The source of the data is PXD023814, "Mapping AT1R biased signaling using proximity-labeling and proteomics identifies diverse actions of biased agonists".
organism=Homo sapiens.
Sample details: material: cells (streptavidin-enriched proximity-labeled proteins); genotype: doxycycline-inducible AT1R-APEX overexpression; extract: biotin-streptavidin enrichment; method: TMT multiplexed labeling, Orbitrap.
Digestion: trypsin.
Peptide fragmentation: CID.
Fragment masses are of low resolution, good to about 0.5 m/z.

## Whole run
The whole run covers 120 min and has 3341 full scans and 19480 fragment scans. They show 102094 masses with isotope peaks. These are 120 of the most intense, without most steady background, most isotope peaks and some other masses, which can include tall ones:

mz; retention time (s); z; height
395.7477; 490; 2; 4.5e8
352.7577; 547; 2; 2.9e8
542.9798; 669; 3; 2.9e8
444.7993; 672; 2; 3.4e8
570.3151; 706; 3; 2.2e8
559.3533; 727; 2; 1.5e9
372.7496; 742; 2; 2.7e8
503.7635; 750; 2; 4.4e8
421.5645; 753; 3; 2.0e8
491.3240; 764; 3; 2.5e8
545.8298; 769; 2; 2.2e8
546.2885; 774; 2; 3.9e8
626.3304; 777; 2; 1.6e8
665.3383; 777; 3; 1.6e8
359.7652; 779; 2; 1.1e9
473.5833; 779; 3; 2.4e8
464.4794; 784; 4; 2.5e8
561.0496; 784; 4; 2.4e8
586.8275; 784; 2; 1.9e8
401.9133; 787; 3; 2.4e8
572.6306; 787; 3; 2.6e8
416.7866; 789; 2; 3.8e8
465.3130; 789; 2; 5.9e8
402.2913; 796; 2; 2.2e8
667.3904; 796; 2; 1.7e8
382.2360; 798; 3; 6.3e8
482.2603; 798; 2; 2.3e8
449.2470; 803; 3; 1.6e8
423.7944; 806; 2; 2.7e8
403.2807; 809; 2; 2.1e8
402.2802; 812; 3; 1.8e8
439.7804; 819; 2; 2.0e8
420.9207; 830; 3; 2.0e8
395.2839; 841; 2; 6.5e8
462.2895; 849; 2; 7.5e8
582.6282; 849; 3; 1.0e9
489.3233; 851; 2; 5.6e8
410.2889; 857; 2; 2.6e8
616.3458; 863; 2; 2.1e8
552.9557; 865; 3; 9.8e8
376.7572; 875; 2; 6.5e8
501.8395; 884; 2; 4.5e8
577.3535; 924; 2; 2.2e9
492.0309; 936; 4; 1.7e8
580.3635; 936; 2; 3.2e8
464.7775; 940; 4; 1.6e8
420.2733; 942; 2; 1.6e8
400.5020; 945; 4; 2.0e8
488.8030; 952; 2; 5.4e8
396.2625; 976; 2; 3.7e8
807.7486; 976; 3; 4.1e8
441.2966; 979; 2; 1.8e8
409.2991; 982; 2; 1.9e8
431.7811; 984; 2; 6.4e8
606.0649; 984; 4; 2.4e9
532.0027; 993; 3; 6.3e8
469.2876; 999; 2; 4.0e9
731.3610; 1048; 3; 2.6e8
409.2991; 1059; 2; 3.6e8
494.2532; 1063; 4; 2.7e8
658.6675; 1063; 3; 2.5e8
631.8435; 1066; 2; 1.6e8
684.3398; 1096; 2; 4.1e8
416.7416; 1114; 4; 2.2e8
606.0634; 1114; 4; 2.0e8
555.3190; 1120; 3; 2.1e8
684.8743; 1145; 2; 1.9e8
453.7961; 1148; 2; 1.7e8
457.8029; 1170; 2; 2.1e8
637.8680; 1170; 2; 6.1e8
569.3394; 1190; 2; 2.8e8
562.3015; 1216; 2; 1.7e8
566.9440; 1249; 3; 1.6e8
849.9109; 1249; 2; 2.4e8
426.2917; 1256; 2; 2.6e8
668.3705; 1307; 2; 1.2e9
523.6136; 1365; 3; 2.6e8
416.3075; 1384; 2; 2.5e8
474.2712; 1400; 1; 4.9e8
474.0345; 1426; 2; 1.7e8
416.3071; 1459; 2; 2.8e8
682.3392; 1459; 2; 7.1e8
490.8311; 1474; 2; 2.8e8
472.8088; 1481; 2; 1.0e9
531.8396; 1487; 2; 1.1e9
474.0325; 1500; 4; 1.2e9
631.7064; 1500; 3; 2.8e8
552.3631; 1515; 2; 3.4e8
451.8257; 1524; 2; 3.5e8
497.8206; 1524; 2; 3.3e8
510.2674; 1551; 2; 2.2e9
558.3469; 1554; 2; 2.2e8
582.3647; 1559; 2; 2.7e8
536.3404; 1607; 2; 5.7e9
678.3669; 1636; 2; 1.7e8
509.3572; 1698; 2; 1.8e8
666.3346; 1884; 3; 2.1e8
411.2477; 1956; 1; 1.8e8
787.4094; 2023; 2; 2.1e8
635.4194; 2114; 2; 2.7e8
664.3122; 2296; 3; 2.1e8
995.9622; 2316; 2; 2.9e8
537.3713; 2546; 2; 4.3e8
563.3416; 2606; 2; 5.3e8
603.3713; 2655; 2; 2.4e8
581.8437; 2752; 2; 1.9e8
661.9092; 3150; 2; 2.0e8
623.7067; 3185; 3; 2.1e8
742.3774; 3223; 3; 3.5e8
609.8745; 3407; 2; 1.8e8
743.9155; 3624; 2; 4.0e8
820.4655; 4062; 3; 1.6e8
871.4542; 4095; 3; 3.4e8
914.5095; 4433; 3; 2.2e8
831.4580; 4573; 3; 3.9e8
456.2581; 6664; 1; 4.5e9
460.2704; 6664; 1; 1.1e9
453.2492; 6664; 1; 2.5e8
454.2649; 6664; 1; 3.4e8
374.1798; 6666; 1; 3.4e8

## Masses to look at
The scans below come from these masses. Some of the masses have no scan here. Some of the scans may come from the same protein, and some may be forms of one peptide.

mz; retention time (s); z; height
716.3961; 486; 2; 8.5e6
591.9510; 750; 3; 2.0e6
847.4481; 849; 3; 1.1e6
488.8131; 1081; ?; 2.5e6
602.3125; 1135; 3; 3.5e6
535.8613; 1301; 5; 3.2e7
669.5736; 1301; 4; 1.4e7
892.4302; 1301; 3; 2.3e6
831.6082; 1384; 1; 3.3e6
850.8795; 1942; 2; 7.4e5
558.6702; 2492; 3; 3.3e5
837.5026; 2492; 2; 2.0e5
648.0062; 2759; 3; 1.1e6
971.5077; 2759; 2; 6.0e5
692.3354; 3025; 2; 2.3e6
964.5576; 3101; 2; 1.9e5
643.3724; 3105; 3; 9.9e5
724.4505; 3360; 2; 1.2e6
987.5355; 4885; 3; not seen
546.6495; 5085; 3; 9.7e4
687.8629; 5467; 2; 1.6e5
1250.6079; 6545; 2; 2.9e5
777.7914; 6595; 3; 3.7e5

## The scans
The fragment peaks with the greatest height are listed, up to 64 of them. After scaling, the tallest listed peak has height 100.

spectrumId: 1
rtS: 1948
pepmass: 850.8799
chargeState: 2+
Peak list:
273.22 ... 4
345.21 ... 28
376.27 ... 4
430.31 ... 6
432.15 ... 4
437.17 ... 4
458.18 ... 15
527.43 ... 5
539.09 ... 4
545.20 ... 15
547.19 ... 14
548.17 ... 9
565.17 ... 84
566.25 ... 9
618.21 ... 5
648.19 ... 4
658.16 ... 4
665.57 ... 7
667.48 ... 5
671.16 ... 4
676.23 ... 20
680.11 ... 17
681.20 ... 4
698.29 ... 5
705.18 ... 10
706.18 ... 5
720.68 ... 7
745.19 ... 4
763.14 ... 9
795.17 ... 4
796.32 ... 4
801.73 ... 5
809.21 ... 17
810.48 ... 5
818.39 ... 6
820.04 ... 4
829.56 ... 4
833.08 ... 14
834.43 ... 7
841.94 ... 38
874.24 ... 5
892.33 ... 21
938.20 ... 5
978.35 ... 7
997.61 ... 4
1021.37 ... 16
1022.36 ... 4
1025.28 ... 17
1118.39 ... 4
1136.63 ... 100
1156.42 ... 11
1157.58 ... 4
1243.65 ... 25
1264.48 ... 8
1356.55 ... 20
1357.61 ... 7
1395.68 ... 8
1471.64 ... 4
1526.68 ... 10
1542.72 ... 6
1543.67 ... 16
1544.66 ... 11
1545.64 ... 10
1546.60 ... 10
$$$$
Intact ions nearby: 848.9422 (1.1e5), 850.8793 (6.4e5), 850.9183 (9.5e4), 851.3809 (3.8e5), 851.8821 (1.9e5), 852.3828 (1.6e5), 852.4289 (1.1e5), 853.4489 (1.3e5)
ID: [TMT6plex]-DLSMSEEDQMMR (firm)
From: E3 ubiquitin-protein ligase HUWE1 (HUWE1, Q7Z6Z7)
Explained peaks:
345.21: b1
430.31: a2
437.17: y3
458.18: b2
545.20: b3
547.19: y4-H2O
565.17: y4
566.25: y4 M+1
648.19: a4
658.16: b4-H2O
676.23: b4
680.11: y5
681.20: y5 M+1
745.19: b5-H2O
763.14: b5
809.21: y6
841.94: precursor-H2O^2
874.24: b6-H2O
892.33: b6
938.20: y7
1021.37: b7
1022.36: b7 M+1
1025.28: y8
1118.39: b8-H2O
1136.63: b8
1156.42: y9
1157.58: y9 M+1
1264.48: b9
1356.55: y11
1357.61: y11 M+1
1526.68: b11

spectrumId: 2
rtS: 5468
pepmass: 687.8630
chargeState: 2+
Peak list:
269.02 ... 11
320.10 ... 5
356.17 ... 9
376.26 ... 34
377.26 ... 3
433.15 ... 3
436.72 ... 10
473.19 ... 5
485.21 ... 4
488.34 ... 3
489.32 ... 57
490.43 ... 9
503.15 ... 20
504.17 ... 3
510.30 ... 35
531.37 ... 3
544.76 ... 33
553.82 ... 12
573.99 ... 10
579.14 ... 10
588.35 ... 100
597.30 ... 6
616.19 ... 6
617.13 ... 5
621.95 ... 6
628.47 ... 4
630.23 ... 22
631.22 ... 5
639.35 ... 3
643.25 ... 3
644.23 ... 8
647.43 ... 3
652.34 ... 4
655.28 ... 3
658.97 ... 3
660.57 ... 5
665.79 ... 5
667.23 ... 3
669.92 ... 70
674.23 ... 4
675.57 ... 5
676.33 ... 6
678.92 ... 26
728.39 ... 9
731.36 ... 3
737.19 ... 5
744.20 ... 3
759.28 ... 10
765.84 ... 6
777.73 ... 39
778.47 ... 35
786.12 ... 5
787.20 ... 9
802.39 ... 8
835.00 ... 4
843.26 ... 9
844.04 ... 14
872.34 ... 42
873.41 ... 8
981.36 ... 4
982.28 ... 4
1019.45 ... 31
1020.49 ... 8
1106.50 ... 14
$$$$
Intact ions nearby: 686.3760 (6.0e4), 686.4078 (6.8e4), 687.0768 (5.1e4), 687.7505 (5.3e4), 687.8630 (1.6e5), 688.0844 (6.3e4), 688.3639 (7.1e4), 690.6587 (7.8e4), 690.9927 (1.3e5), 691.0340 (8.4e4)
ID: [TMT6plex]-VMALDIFSSY (firm)
From: Multiple PDZ domain protein (MPDZ, O75970)
Explained peaks:
269.02: y2
356.17: y3
503.15: y4
504.17: y4 M+1
616.19: y5
644.23: b4
678.92: precursor-H2O^2
759.28: b5
872.34: b6
873.41: b6 M+1
1019.45: b7
1020.49: b7 M+1
1106.50: b8

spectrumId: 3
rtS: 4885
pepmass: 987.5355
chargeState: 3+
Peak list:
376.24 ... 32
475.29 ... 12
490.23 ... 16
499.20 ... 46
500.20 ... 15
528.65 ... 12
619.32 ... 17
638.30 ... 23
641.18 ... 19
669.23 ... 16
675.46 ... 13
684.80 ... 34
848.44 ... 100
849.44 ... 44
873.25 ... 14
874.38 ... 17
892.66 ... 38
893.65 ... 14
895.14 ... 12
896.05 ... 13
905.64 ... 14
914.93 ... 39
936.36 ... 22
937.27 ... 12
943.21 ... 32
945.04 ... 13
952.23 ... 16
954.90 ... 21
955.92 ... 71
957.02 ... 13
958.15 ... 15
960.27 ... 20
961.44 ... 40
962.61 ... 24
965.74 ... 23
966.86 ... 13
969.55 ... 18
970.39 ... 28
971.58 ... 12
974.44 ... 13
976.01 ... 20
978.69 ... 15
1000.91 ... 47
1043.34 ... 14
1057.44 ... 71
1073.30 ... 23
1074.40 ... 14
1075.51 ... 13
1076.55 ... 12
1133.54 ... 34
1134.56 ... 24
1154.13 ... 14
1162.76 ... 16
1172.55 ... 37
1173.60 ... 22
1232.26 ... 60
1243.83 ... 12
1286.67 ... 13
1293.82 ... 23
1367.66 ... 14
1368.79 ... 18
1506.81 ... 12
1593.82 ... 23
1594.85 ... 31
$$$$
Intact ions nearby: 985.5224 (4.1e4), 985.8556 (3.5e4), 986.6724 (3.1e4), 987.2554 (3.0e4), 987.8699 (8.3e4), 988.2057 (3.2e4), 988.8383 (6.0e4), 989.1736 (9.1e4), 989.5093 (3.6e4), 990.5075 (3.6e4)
ID: [TMT6plex]-GPDGLGFSIVGGYGSPHGDLPIYVK[TMT6plex] (firm)
From: Multiple PDZ domain protein (MPDZ, O75970)
Explained peaks:
376.24: y1
475.29: y2
499.20: b3
500.20: b3 M+1
638.30: y3
669.23: b5
684.80: y10^2
848.44: y5
849.44: y5 M+1
873.25: b7
895.14: y15^2
914.93: b17^2
943.21: b18^2
960.27: b8
961.44: y6
962.61: y6 M+1
1000.91: y17^2 or b19^2
1057.44: b20^2
1076.55: y7
1133.54: y8
1134.56: y8 M+1
1172.55: b10
1173.60: b10 M+1
1243.83: b23^2
1286.67: b12
1367.66: y10
1506.81: b14
1593.82: b15

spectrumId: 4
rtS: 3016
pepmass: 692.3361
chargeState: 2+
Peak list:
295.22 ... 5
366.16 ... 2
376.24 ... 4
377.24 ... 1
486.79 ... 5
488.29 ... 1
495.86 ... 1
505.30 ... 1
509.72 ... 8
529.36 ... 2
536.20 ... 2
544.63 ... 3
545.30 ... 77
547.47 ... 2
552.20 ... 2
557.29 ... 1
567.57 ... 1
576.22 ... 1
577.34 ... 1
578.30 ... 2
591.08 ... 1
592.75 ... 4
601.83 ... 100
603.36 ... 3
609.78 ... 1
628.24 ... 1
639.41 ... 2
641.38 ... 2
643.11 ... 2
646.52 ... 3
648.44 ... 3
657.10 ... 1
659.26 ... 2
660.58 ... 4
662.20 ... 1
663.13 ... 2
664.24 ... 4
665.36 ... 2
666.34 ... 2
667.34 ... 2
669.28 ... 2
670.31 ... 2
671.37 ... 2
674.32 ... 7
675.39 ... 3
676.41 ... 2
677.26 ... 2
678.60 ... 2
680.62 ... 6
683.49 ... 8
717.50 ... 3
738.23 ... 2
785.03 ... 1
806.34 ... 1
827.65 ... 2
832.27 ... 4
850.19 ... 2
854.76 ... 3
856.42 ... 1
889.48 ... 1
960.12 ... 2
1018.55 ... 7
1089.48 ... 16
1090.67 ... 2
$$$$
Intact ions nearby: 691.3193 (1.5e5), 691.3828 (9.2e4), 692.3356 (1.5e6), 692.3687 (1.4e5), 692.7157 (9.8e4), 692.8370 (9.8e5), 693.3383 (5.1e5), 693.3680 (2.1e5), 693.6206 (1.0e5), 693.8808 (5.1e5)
ID: [TMT6plex]-EESAADWALY (good)
From: Drebrin (DBN1, Q16643)
Explained peaks:
295.22: y2
547.47: a3
646.52: b4
683.49: precursor-H2O^2
717.50: b5
832.27: b6
1018.55: b7
1089.48: b8
1090.67: b8 M+1

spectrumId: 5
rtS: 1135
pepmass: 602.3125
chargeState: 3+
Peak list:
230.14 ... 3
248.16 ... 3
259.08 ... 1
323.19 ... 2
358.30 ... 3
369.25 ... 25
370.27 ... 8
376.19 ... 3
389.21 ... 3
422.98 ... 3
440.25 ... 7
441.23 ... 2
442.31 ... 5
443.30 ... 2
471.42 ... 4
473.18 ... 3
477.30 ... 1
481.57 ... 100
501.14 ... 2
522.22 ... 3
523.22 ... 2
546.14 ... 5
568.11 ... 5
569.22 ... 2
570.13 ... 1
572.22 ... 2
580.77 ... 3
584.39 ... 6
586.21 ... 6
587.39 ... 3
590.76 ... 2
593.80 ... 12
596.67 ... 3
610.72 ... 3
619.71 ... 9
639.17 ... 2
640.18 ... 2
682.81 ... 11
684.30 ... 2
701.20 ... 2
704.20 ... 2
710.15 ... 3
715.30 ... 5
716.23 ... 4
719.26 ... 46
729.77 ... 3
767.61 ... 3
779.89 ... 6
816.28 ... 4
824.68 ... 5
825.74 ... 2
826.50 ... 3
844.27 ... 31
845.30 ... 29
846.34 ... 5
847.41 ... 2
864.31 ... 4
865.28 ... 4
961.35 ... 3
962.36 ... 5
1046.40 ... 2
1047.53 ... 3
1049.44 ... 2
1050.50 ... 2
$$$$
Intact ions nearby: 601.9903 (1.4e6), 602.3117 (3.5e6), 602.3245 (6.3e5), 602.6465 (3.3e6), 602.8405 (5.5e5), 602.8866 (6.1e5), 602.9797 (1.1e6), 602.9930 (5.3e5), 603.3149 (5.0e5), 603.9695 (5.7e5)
ID: [TMT6plex]-AGPMEEPPQAQAPPR (firm)
From: Drebrin (DBN1, Q16643)
Explained peaks:
369.25: y3
370.27: y3 M+1
440.25: y4
441.23: y4 M+1
481.57: y9^2
586.21: b4
619.71: b10^2
639.17: y6
715.30: b5
719.26: b12^2
844.27: b6
864.31: y8
961.35: y9

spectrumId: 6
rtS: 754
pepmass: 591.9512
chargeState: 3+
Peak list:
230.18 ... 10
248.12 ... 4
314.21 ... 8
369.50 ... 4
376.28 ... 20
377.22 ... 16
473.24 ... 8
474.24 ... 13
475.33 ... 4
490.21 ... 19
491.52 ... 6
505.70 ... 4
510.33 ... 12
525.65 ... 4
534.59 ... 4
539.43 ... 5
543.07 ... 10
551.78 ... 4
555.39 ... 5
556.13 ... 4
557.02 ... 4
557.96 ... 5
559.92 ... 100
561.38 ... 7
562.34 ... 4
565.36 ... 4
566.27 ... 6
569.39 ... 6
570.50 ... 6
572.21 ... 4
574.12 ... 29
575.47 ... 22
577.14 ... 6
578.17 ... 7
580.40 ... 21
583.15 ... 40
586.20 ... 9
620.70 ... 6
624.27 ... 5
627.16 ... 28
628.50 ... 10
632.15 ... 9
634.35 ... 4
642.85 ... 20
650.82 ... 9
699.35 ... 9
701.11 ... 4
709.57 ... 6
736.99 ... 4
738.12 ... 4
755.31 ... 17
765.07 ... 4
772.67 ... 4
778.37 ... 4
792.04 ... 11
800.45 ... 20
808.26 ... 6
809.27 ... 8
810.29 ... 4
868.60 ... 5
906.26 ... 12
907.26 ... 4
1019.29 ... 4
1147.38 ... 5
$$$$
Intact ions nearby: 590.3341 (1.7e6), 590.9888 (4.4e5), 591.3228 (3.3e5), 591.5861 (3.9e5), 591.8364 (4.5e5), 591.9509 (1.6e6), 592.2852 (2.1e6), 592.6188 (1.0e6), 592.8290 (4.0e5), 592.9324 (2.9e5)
ID: [TMT6plex]-EDTGC[Carbamidomethyl]NLQHISDR (firm)
From: Cyclin-Y (CCNY, Q8ND76)
Explained peaks:
314.21: y5^2
473.24: y4-NH3
474.24: b2
475.33: b2 M+1
490.21: y4
510.33: b7^2
574.12: b8^2
575.47: b3
586.20: precursor-H2O^3
627.16: y5
632.15: b4
642.85: b9^2
650.82: y11^2
699.35: b10^2 or y12-H2O^2
755.31: y6
800.45: b12^2
906.26: b6
907.26: b6 M+1
1019.29: b7
1147.38: b8

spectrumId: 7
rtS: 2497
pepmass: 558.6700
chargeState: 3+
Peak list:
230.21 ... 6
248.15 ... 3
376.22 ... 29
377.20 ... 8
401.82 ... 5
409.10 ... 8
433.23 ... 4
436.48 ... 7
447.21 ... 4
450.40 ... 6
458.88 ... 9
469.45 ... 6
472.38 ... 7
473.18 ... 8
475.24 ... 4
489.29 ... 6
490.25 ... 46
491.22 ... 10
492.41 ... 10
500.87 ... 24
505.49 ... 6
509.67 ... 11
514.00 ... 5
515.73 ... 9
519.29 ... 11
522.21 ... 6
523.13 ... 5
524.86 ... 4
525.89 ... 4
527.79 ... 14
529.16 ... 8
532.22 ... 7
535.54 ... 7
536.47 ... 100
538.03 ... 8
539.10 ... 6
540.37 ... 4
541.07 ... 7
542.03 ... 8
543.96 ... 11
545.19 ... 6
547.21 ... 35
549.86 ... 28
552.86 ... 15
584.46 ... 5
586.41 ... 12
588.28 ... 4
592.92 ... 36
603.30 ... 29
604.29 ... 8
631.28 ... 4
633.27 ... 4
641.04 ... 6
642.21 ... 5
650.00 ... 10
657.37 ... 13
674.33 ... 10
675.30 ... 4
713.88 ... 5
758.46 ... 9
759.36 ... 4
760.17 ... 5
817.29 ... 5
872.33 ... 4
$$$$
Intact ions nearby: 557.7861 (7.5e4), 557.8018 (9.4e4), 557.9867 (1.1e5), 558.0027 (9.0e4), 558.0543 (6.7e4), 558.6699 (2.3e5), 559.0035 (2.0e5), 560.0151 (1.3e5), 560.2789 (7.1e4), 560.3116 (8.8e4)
ID: [TMT6plex]-SLNLTNQALNK[TMT6plex] (firm)
From: C2 domain-containing protein 5 (C2CD5, Q86YS7)
Explained peaks:
376.22: y1
377.20: y1 M+1
401.82: y5^2
458.88: y6^2
473.18: y2-NH3
490.25: y2
491.22: y2 M+1
509.67: y7^2
536.47: b8^2
552.86: precursor-H2O^3
586.41: y3-NH3
592.92: b9^2
603.30: y3
604.29: y3 M+1
650.00: b10^2
657.37: b4
674.33: y4
675.30: y4 M+1
758.46: b5
759.36: b5 M+1

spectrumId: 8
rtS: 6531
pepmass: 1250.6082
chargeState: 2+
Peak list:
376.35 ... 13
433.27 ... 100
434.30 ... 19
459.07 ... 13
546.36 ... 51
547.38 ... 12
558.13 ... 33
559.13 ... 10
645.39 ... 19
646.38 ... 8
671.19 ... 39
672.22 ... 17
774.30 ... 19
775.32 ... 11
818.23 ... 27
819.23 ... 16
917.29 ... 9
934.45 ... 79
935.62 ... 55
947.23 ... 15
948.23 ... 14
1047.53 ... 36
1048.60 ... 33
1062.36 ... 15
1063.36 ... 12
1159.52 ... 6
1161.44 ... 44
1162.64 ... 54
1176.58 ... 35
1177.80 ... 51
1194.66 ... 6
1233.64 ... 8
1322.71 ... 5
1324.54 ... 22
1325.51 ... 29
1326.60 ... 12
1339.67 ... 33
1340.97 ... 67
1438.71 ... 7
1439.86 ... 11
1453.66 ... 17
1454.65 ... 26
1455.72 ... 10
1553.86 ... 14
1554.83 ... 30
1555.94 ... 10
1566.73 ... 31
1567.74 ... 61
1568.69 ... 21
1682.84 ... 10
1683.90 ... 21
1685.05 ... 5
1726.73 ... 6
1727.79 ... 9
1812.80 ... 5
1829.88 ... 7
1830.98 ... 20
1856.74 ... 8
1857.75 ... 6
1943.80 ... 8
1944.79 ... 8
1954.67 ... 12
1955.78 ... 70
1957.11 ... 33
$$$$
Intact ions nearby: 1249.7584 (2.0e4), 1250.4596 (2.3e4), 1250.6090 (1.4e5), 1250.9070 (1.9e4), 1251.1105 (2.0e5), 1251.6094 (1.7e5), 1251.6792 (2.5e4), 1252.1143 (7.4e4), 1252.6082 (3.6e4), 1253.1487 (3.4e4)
ID: [Acetyl]-ADDDVLFEDVYELC[Carbamidomethyl]EVIGK[TMT6plex] (firm)
From: Peripheral plasma membrane protein CASK (CASK, O14936)
Explained peaks:
376.35: y1
433.27: y2
434.30: y2 M+1
459.07: b4
546.36: y3
547.38: y3 M+1
558.13: b5
559.13: b5 M+1
645.39: y4
646.38: y4 M+1
671.19: b6
672.22: b6 M+1
774.30: y5
775.32: y5 M+1
818.23: b7
819.23: b7 M+1
934.45: y6
935.62: y6 M+1
947.23: b8
1047.53: y7
1062.36: b9
1063.36: b9 M+1
1159.52: y8-NH3
1161.44: b10
1176.58: y8
1322.71: y9-NH3
1324.54: b11
1339.67: y9
1438.71: y10
1453.66: b12
1553.86: y11
1566.73: b13
1682.84: y12
1726.73: b14
1812.80: y13-NH3
1829.88: y13
1954.67: b16

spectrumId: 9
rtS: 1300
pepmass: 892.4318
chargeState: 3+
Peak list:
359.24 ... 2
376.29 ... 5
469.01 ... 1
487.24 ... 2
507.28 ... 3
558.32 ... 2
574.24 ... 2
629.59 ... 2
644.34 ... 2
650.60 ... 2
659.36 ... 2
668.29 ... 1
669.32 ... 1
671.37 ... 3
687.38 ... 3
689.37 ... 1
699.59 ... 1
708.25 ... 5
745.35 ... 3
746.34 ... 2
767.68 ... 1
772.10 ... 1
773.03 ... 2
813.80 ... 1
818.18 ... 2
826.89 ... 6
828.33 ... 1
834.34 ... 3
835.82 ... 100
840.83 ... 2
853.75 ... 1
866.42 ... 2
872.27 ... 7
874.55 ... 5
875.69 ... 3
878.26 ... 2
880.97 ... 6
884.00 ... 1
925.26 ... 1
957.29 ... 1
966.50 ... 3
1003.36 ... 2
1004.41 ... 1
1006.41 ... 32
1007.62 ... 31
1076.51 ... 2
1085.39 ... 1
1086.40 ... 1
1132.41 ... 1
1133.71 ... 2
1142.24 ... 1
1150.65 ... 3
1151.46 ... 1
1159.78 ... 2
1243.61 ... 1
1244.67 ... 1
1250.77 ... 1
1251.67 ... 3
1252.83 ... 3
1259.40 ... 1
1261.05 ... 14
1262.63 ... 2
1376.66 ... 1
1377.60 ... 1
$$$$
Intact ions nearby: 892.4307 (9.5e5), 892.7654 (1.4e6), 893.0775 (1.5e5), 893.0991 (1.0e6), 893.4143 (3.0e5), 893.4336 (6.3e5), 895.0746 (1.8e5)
ID: [TMT6plex]-EQSIFGDHRDEEEETHMK[TMT6plex] (firm)
From: Drebrin (DBN1, Q16643)
Explained peaks:
376.29: y1
507.28: y2
644.34: y3
687.38: b4
745.35: y4
746.34: y4 M+1
834.34: b5
835.82: y11^2
1006.41: b7

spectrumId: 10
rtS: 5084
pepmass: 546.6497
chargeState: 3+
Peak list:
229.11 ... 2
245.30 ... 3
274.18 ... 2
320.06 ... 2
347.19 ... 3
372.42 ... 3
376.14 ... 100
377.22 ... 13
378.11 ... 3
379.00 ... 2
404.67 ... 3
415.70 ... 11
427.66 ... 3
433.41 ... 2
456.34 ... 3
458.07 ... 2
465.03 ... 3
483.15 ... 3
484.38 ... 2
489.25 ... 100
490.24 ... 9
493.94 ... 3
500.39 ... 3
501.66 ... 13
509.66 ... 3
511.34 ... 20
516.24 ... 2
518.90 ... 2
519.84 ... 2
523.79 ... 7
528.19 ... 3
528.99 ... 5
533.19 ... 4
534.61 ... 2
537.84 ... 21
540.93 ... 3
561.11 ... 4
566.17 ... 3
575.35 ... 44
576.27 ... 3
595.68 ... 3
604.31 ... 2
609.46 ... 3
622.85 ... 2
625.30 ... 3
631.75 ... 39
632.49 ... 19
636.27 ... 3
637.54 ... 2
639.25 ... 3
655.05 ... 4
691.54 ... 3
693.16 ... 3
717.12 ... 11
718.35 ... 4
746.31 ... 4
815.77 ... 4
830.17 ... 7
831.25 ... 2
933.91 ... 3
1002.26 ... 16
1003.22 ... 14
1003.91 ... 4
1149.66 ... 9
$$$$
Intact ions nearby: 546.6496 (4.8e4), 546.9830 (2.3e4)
ID: [TMT6plex]-LQDMLDGFIK[TMT6plex] (good); [TMT6plex]-VC[Carbamidomethyl]DLIM[Oxidation]TAIK[TMT6plex] (speculative)
More than one sequence is compatible with the scan.
Explained peaks (first sequence):
376.14: y1
377.22: y1 M+1
404.67: y5^2
415.70: b5^2
489.25: y2
490.24: y2 M+1
501.66: b7^2
575.35: b8^2
631.75: b9^2
636.27: y3
693.16: y4
717.12: b4
830.17: b5
831.25: b5 M+1
1002.26: b7
1149.66: b8

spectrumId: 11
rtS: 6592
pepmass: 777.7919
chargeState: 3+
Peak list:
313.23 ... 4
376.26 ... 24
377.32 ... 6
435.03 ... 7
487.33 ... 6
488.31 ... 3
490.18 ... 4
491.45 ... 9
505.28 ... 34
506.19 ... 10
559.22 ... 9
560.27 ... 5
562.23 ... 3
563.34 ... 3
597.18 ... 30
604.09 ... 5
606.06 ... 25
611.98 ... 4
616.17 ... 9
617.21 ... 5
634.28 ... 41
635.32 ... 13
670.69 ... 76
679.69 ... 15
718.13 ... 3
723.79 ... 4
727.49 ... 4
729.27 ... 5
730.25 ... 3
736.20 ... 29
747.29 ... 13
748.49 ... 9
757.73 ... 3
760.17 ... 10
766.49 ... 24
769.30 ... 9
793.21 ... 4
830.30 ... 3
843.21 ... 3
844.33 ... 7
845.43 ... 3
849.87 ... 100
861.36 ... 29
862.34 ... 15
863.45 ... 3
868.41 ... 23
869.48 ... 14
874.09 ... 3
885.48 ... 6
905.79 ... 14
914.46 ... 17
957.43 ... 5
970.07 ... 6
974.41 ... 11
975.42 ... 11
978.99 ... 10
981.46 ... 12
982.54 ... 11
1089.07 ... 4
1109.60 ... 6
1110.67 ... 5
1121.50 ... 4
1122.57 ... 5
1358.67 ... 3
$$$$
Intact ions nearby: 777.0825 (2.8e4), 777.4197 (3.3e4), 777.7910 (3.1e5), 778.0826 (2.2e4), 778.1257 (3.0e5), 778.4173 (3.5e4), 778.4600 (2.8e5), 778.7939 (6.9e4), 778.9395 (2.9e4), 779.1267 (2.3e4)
ID: [TMT6plex]-SELPLVIQTFLNLEEK[TMT6plex] (firm)
From: Sodium-coupled neutral amino acid transporter 3 (SLC38A3, Q99624)
Explained peaks:
376.26: y1
377.32: y1 M+1
491.45: b7^2
505.28: y2
506.19: y2 M+1
559.22: b3
606.06: b9^2
611.98: y8^2
616.17: y3-H2O
634.28: y3
635.32: y3 M+1
670.69: b10-H2O^2
679.69: b10^2
729.27: y4-H2O
730.25: y4-H2O M+1
736.20: b11^2
747.29: y4
769.30: b5
844.33: y5-NH3
845.43: y5-NH3 M+1
849.87: b13^2
861.36: y5
862.34: y5 M+1
868.41: b6
869.48: b6 M+1
914.46: b14^2
957.43: y6-NH3
974.41: y6
978.99: b15^2
981.46: b7
1109.60: b8
1110.67: b8 M+1
1121.50: y7

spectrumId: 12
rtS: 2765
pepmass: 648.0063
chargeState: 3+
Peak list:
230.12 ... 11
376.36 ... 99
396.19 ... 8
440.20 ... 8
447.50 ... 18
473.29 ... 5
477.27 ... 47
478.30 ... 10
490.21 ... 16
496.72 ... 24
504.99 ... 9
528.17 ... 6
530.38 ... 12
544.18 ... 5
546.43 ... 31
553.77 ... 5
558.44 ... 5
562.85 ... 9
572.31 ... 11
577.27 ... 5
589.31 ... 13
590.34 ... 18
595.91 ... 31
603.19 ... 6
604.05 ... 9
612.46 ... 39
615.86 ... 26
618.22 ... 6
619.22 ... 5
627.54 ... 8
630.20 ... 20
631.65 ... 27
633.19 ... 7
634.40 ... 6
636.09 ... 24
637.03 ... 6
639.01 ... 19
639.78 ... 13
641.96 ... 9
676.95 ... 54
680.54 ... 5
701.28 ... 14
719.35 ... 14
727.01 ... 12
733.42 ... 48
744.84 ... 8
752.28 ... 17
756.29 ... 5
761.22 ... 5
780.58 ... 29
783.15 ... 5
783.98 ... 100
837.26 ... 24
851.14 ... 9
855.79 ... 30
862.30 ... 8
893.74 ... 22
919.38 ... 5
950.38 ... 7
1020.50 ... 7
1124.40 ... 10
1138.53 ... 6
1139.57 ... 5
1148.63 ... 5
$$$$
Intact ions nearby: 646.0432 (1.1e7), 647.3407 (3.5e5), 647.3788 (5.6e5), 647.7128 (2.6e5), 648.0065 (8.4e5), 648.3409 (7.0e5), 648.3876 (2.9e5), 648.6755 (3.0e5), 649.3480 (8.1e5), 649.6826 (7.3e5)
ID: [TMT6plex]-GEESETFDVELTK[TMT6plex] (firm)
From: Multiple PDZ domain protein (MPDZ, O75970)
Explained peaks:
376.36: y1
477.27: y2
478.30: y2 M+1
504.99: b7^2
553.77: b8-H2O^2
562.85: b8^2
572.31: y3-H2O
590.34: y3
603.19: b9-H2O^2
612.46: b9^2
641.96: precursor-H2O^3
676.95: b10^2
719.35: y4
733.42: b11^2
761.22: b5
783.98: b12^2
862.30: b6
1124.40: b8

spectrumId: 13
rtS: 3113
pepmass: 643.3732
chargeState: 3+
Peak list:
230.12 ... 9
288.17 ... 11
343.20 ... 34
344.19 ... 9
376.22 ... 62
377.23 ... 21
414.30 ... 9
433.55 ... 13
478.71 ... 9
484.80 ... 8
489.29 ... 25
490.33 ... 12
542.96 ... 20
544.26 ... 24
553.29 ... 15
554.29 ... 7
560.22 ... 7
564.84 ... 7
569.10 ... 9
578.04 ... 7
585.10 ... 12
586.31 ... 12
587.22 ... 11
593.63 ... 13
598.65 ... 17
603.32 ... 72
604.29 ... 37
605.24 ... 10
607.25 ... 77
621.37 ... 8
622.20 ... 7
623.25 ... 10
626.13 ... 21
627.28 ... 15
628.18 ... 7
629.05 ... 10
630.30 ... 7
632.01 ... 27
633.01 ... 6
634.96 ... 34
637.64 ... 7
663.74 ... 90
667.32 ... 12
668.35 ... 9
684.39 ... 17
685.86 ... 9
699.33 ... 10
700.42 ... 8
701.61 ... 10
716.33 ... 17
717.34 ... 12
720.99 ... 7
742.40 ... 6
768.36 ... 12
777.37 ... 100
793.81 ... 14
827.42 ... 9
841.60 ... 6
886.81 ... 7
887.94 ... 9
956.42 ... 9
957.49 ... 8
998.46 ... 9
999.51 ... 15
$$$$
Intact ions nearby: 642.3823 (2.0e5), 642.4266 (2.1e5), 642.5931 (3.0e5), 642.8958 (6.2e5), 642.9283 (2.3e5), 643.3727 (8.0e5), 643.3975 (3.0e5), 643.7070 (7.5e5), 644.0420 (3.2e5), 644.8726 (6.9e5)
ID: [TMT6plex]-IPINC[Carbamidomethyl]EQQINLK[TMT6plex] (firm)
From: Dedicator of cytokinesis protein 11 (DOCK11, Q5JSL3)
Explained peaks:
343.20: b1
376.22: y1
377.23: y1 M+1
478.71: b6^2
489.29: y2
553.29: b3
603.32: y3
604.29: y3 M+1
607.25: b8^2
637.64: precursor-H2O^3
663.74: b9^2
667.32: b4
716.33: y4
777.37: b11^2
827.42: b5
956.42: b6

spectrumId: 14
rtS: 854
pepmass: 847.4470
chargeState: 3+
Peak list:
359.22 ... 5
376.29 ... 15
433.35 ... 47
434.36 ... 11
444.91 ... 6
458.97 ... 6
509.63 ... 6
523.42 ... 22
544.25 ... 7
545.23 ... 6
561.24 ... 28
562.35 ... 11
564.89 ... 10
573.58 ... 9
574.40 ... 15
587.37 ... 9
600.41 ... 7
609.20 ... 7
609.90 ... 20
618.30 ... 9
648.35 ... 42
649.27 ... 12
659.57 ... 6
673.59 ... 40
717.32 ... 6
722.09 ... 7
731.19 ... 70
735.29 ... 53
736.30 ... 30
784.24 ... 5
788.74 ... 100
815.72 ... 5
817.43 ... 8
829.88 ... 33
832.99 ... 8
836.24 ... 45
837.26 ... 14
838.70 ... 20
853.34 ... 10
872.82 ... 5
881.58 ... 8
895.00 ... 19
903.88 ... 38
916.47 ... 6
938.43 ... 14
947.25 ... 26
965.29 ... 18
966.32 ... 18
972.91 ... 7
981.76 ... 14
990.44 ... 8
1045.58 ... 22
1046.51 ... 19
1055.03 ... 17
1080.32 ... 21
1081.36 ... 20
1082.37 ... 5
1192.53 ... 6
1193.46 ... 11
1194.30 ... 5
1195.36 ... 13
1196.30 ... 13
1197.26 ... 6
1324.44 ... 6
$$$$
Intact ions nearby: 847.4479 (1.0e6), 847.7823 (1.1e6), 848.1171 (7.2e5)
ID: [TMT6plex]-K[TMT6plex]ETVETAQDDETSSQGK[TMT6plex] (firm)
From: Dedicator of cytokinesis protein 11 (DOCK11, Q5JSL3)
Explained peaks:
376.29: y1
433.35: y2
434.36: y2 M+1
458.97: b4^2
523.42: b5^2
544.25: y3-NH3
561.24: y3
562.35: y3 M+1
587.37: b1
609.20: b7^2
648.35: y4
649.27: y4 M+1
673.59: b8^2
717.32: y5-H2O
731.19: b9^2
735.29: y5
736.30: y5 M+1
788.74: b10^2
817.43: b3
836.24: y6
837.26: y6 M+1
853.34: b11^2 or y14-H2O^2
903.88: b12^2
916.47: b4
947.25: b13^2 or y7-H2O
965.29: y7
990.44: b14^2
1045.58: b5
1080.32: y8
1195.36: y9

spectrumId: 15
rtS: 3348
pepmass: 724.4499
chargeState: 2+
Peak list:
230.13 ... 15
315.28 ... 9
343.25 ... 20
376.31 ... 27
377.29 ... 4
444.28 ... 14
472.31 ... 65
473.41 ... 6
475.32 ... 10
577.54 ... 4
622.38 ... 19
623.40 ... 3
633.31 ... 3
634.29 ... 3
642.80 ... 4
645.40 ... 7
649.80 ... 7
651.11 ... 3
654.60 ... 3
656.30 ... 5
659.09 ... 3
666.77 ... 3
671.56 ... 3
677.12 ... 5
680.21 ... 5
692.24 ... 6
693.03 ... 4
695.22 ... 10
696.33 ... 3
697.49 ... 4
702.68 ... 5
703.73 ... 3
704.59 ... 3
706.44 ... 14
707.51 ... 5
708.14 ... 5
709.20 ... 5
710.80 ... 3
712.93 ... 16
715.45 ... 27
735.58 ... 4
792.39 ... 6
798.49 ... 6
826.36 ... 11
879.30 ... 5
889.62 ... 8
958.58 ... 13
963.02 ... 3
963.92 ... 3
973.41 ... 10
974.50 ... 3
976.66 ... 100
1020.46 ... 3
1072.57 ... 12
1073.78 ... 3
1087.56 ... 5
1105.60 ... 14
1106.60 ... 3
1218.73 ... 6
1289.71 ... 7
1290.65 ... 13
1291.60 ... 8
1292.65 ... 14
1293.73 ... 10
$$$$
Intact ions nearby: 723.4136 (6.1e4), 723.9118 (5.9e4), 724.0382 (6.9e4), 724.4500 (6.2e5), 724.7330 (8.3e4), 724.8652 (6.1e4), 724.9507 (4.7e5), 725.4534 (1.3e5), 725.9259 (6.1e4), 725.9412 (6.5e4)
ID: [TMT6plex]-LEPSGIFVK[TMT6plex] (firm)
From: Multiple PDZ domain protein (MPDZ, O75970)
Explained peaks:
315.28: a1
343.25: b1
376.31: y1
377.29: y1 M+1
444.28: a2
472.31: b2
473.41: b2 M+1
475.32: y2
622.38: y3
623.40: y3 M+1
656.30: b4
715.45: precursor-H2O^2
735.58: y4
792.39: y5
798.49: a6
826.36: b6
958.58: y7-H2O
973.41: b7
974.50: b7 M+1
976.66: y7
1072.57: b8
1087.56: y8-H2O
1105.60: y8
1106.60: y8 M+1

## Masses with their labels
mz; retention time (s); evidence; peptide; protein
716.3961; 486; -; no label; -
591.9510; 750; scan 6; [TMT6plex]-EDTGC[Carbamidomethyl]NLQHISDR; CCNY
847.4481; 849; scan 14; [TMT6plex]-K[TMT6plex]ETVETAQDDETSSQGK[TMT6plex]; DOCK11
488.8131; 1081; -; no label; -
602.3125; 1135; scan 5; [TMT6plex]-AGPMEEPPQAQAPPR; DBN1
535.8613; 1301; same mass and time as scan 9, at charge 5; [TMT6plex]-EQSIFGDHRDEEEETHMK[TMT6plex]; DBN1
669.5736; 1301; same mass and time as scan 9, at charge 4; [TMT6plex]-EQSIFGDHRDEEEETHMK[TMT6plex]; DBN1
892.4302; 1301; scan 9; [TMT6plex]-EQSIFGDHRDEEEETHMK[TMT6plex]; DBN1
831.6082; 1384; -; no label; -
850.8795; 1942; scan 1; [TMT6plex]-DLSMSEEDQMMR; HUWE1
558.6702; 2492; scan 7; [TMT6plex]-SLNLTNQALNK[TMT6plex]; C2CD5
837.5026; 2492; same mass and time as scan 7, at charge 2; [TMT6plex]-SLNLTNQALNK[TMT6plex]; C2CD5
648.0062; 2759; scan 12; [TMT6plex]-GEESETFDVELTK[TMT6plex]; MPDZ
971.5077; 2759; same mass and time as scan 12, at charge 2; [TMT6plex]-GEESETFDVELTK[TMT6plex]; MPDZ
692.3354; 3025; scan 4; [TMT6plex]-EESAADWALY; DBN1
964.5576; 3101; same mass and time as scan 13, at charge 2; [TMT6plex]-IPINC[Carbamidomethyl]EQQINLK[TMT6plex]; DOCK11
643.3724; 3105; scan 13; [TMT6plex]-IPINC[Carbamidomethyl]EQQINLK[TMT6plex]; DOCK11
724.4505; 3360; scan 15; [TMT6plex]-LEPSGIFVK[TMT6plex]; MPDZ
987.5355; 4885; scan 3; [TMT6plex]-GPDGLGFSIVGGYGSPHGDLPIYVK[TMT6plex]; MPDZ
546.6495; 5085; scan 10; [TMT6plex]-LQDMLDGFIK[TMT6plex]; -
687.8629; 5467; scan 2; [TMT6plex]-VMALDIFSSY; MPDZ
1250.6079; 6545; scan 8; [Acetyl]-ADDDVLFEDVYELC[Carbamidomethyl]EVIGK[TMT6plex]; CASK
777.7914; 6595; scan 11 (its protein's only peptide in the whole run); [TMT6plex]-SELPLVIQTFLNLEEK[TMT6plex]; SLC38A3 (rests on one peptide)

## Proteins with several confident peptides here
- Scans 2, 3, 12 and 15: 4 peptides of Multiple PDZ domain protein (MPDZ, O75970). These scans cover residues 370-382, 400-408, 1108-1117 and 1993-2017 of its 2070 residues.
- Scans 4, 5 and 9: 3 peptides of Drebrin (DBN1, Q16643). These scans cover residues 23-32, 253-270 and 398-412 of its 649 residues.
- Scans 13 and 14: 2 peptides of Dedicator of cytokinesis protein 11 (DOCK11, Q5JSL3). These scans cover residues 283-299 and 1902-1913 of its 2073 residues.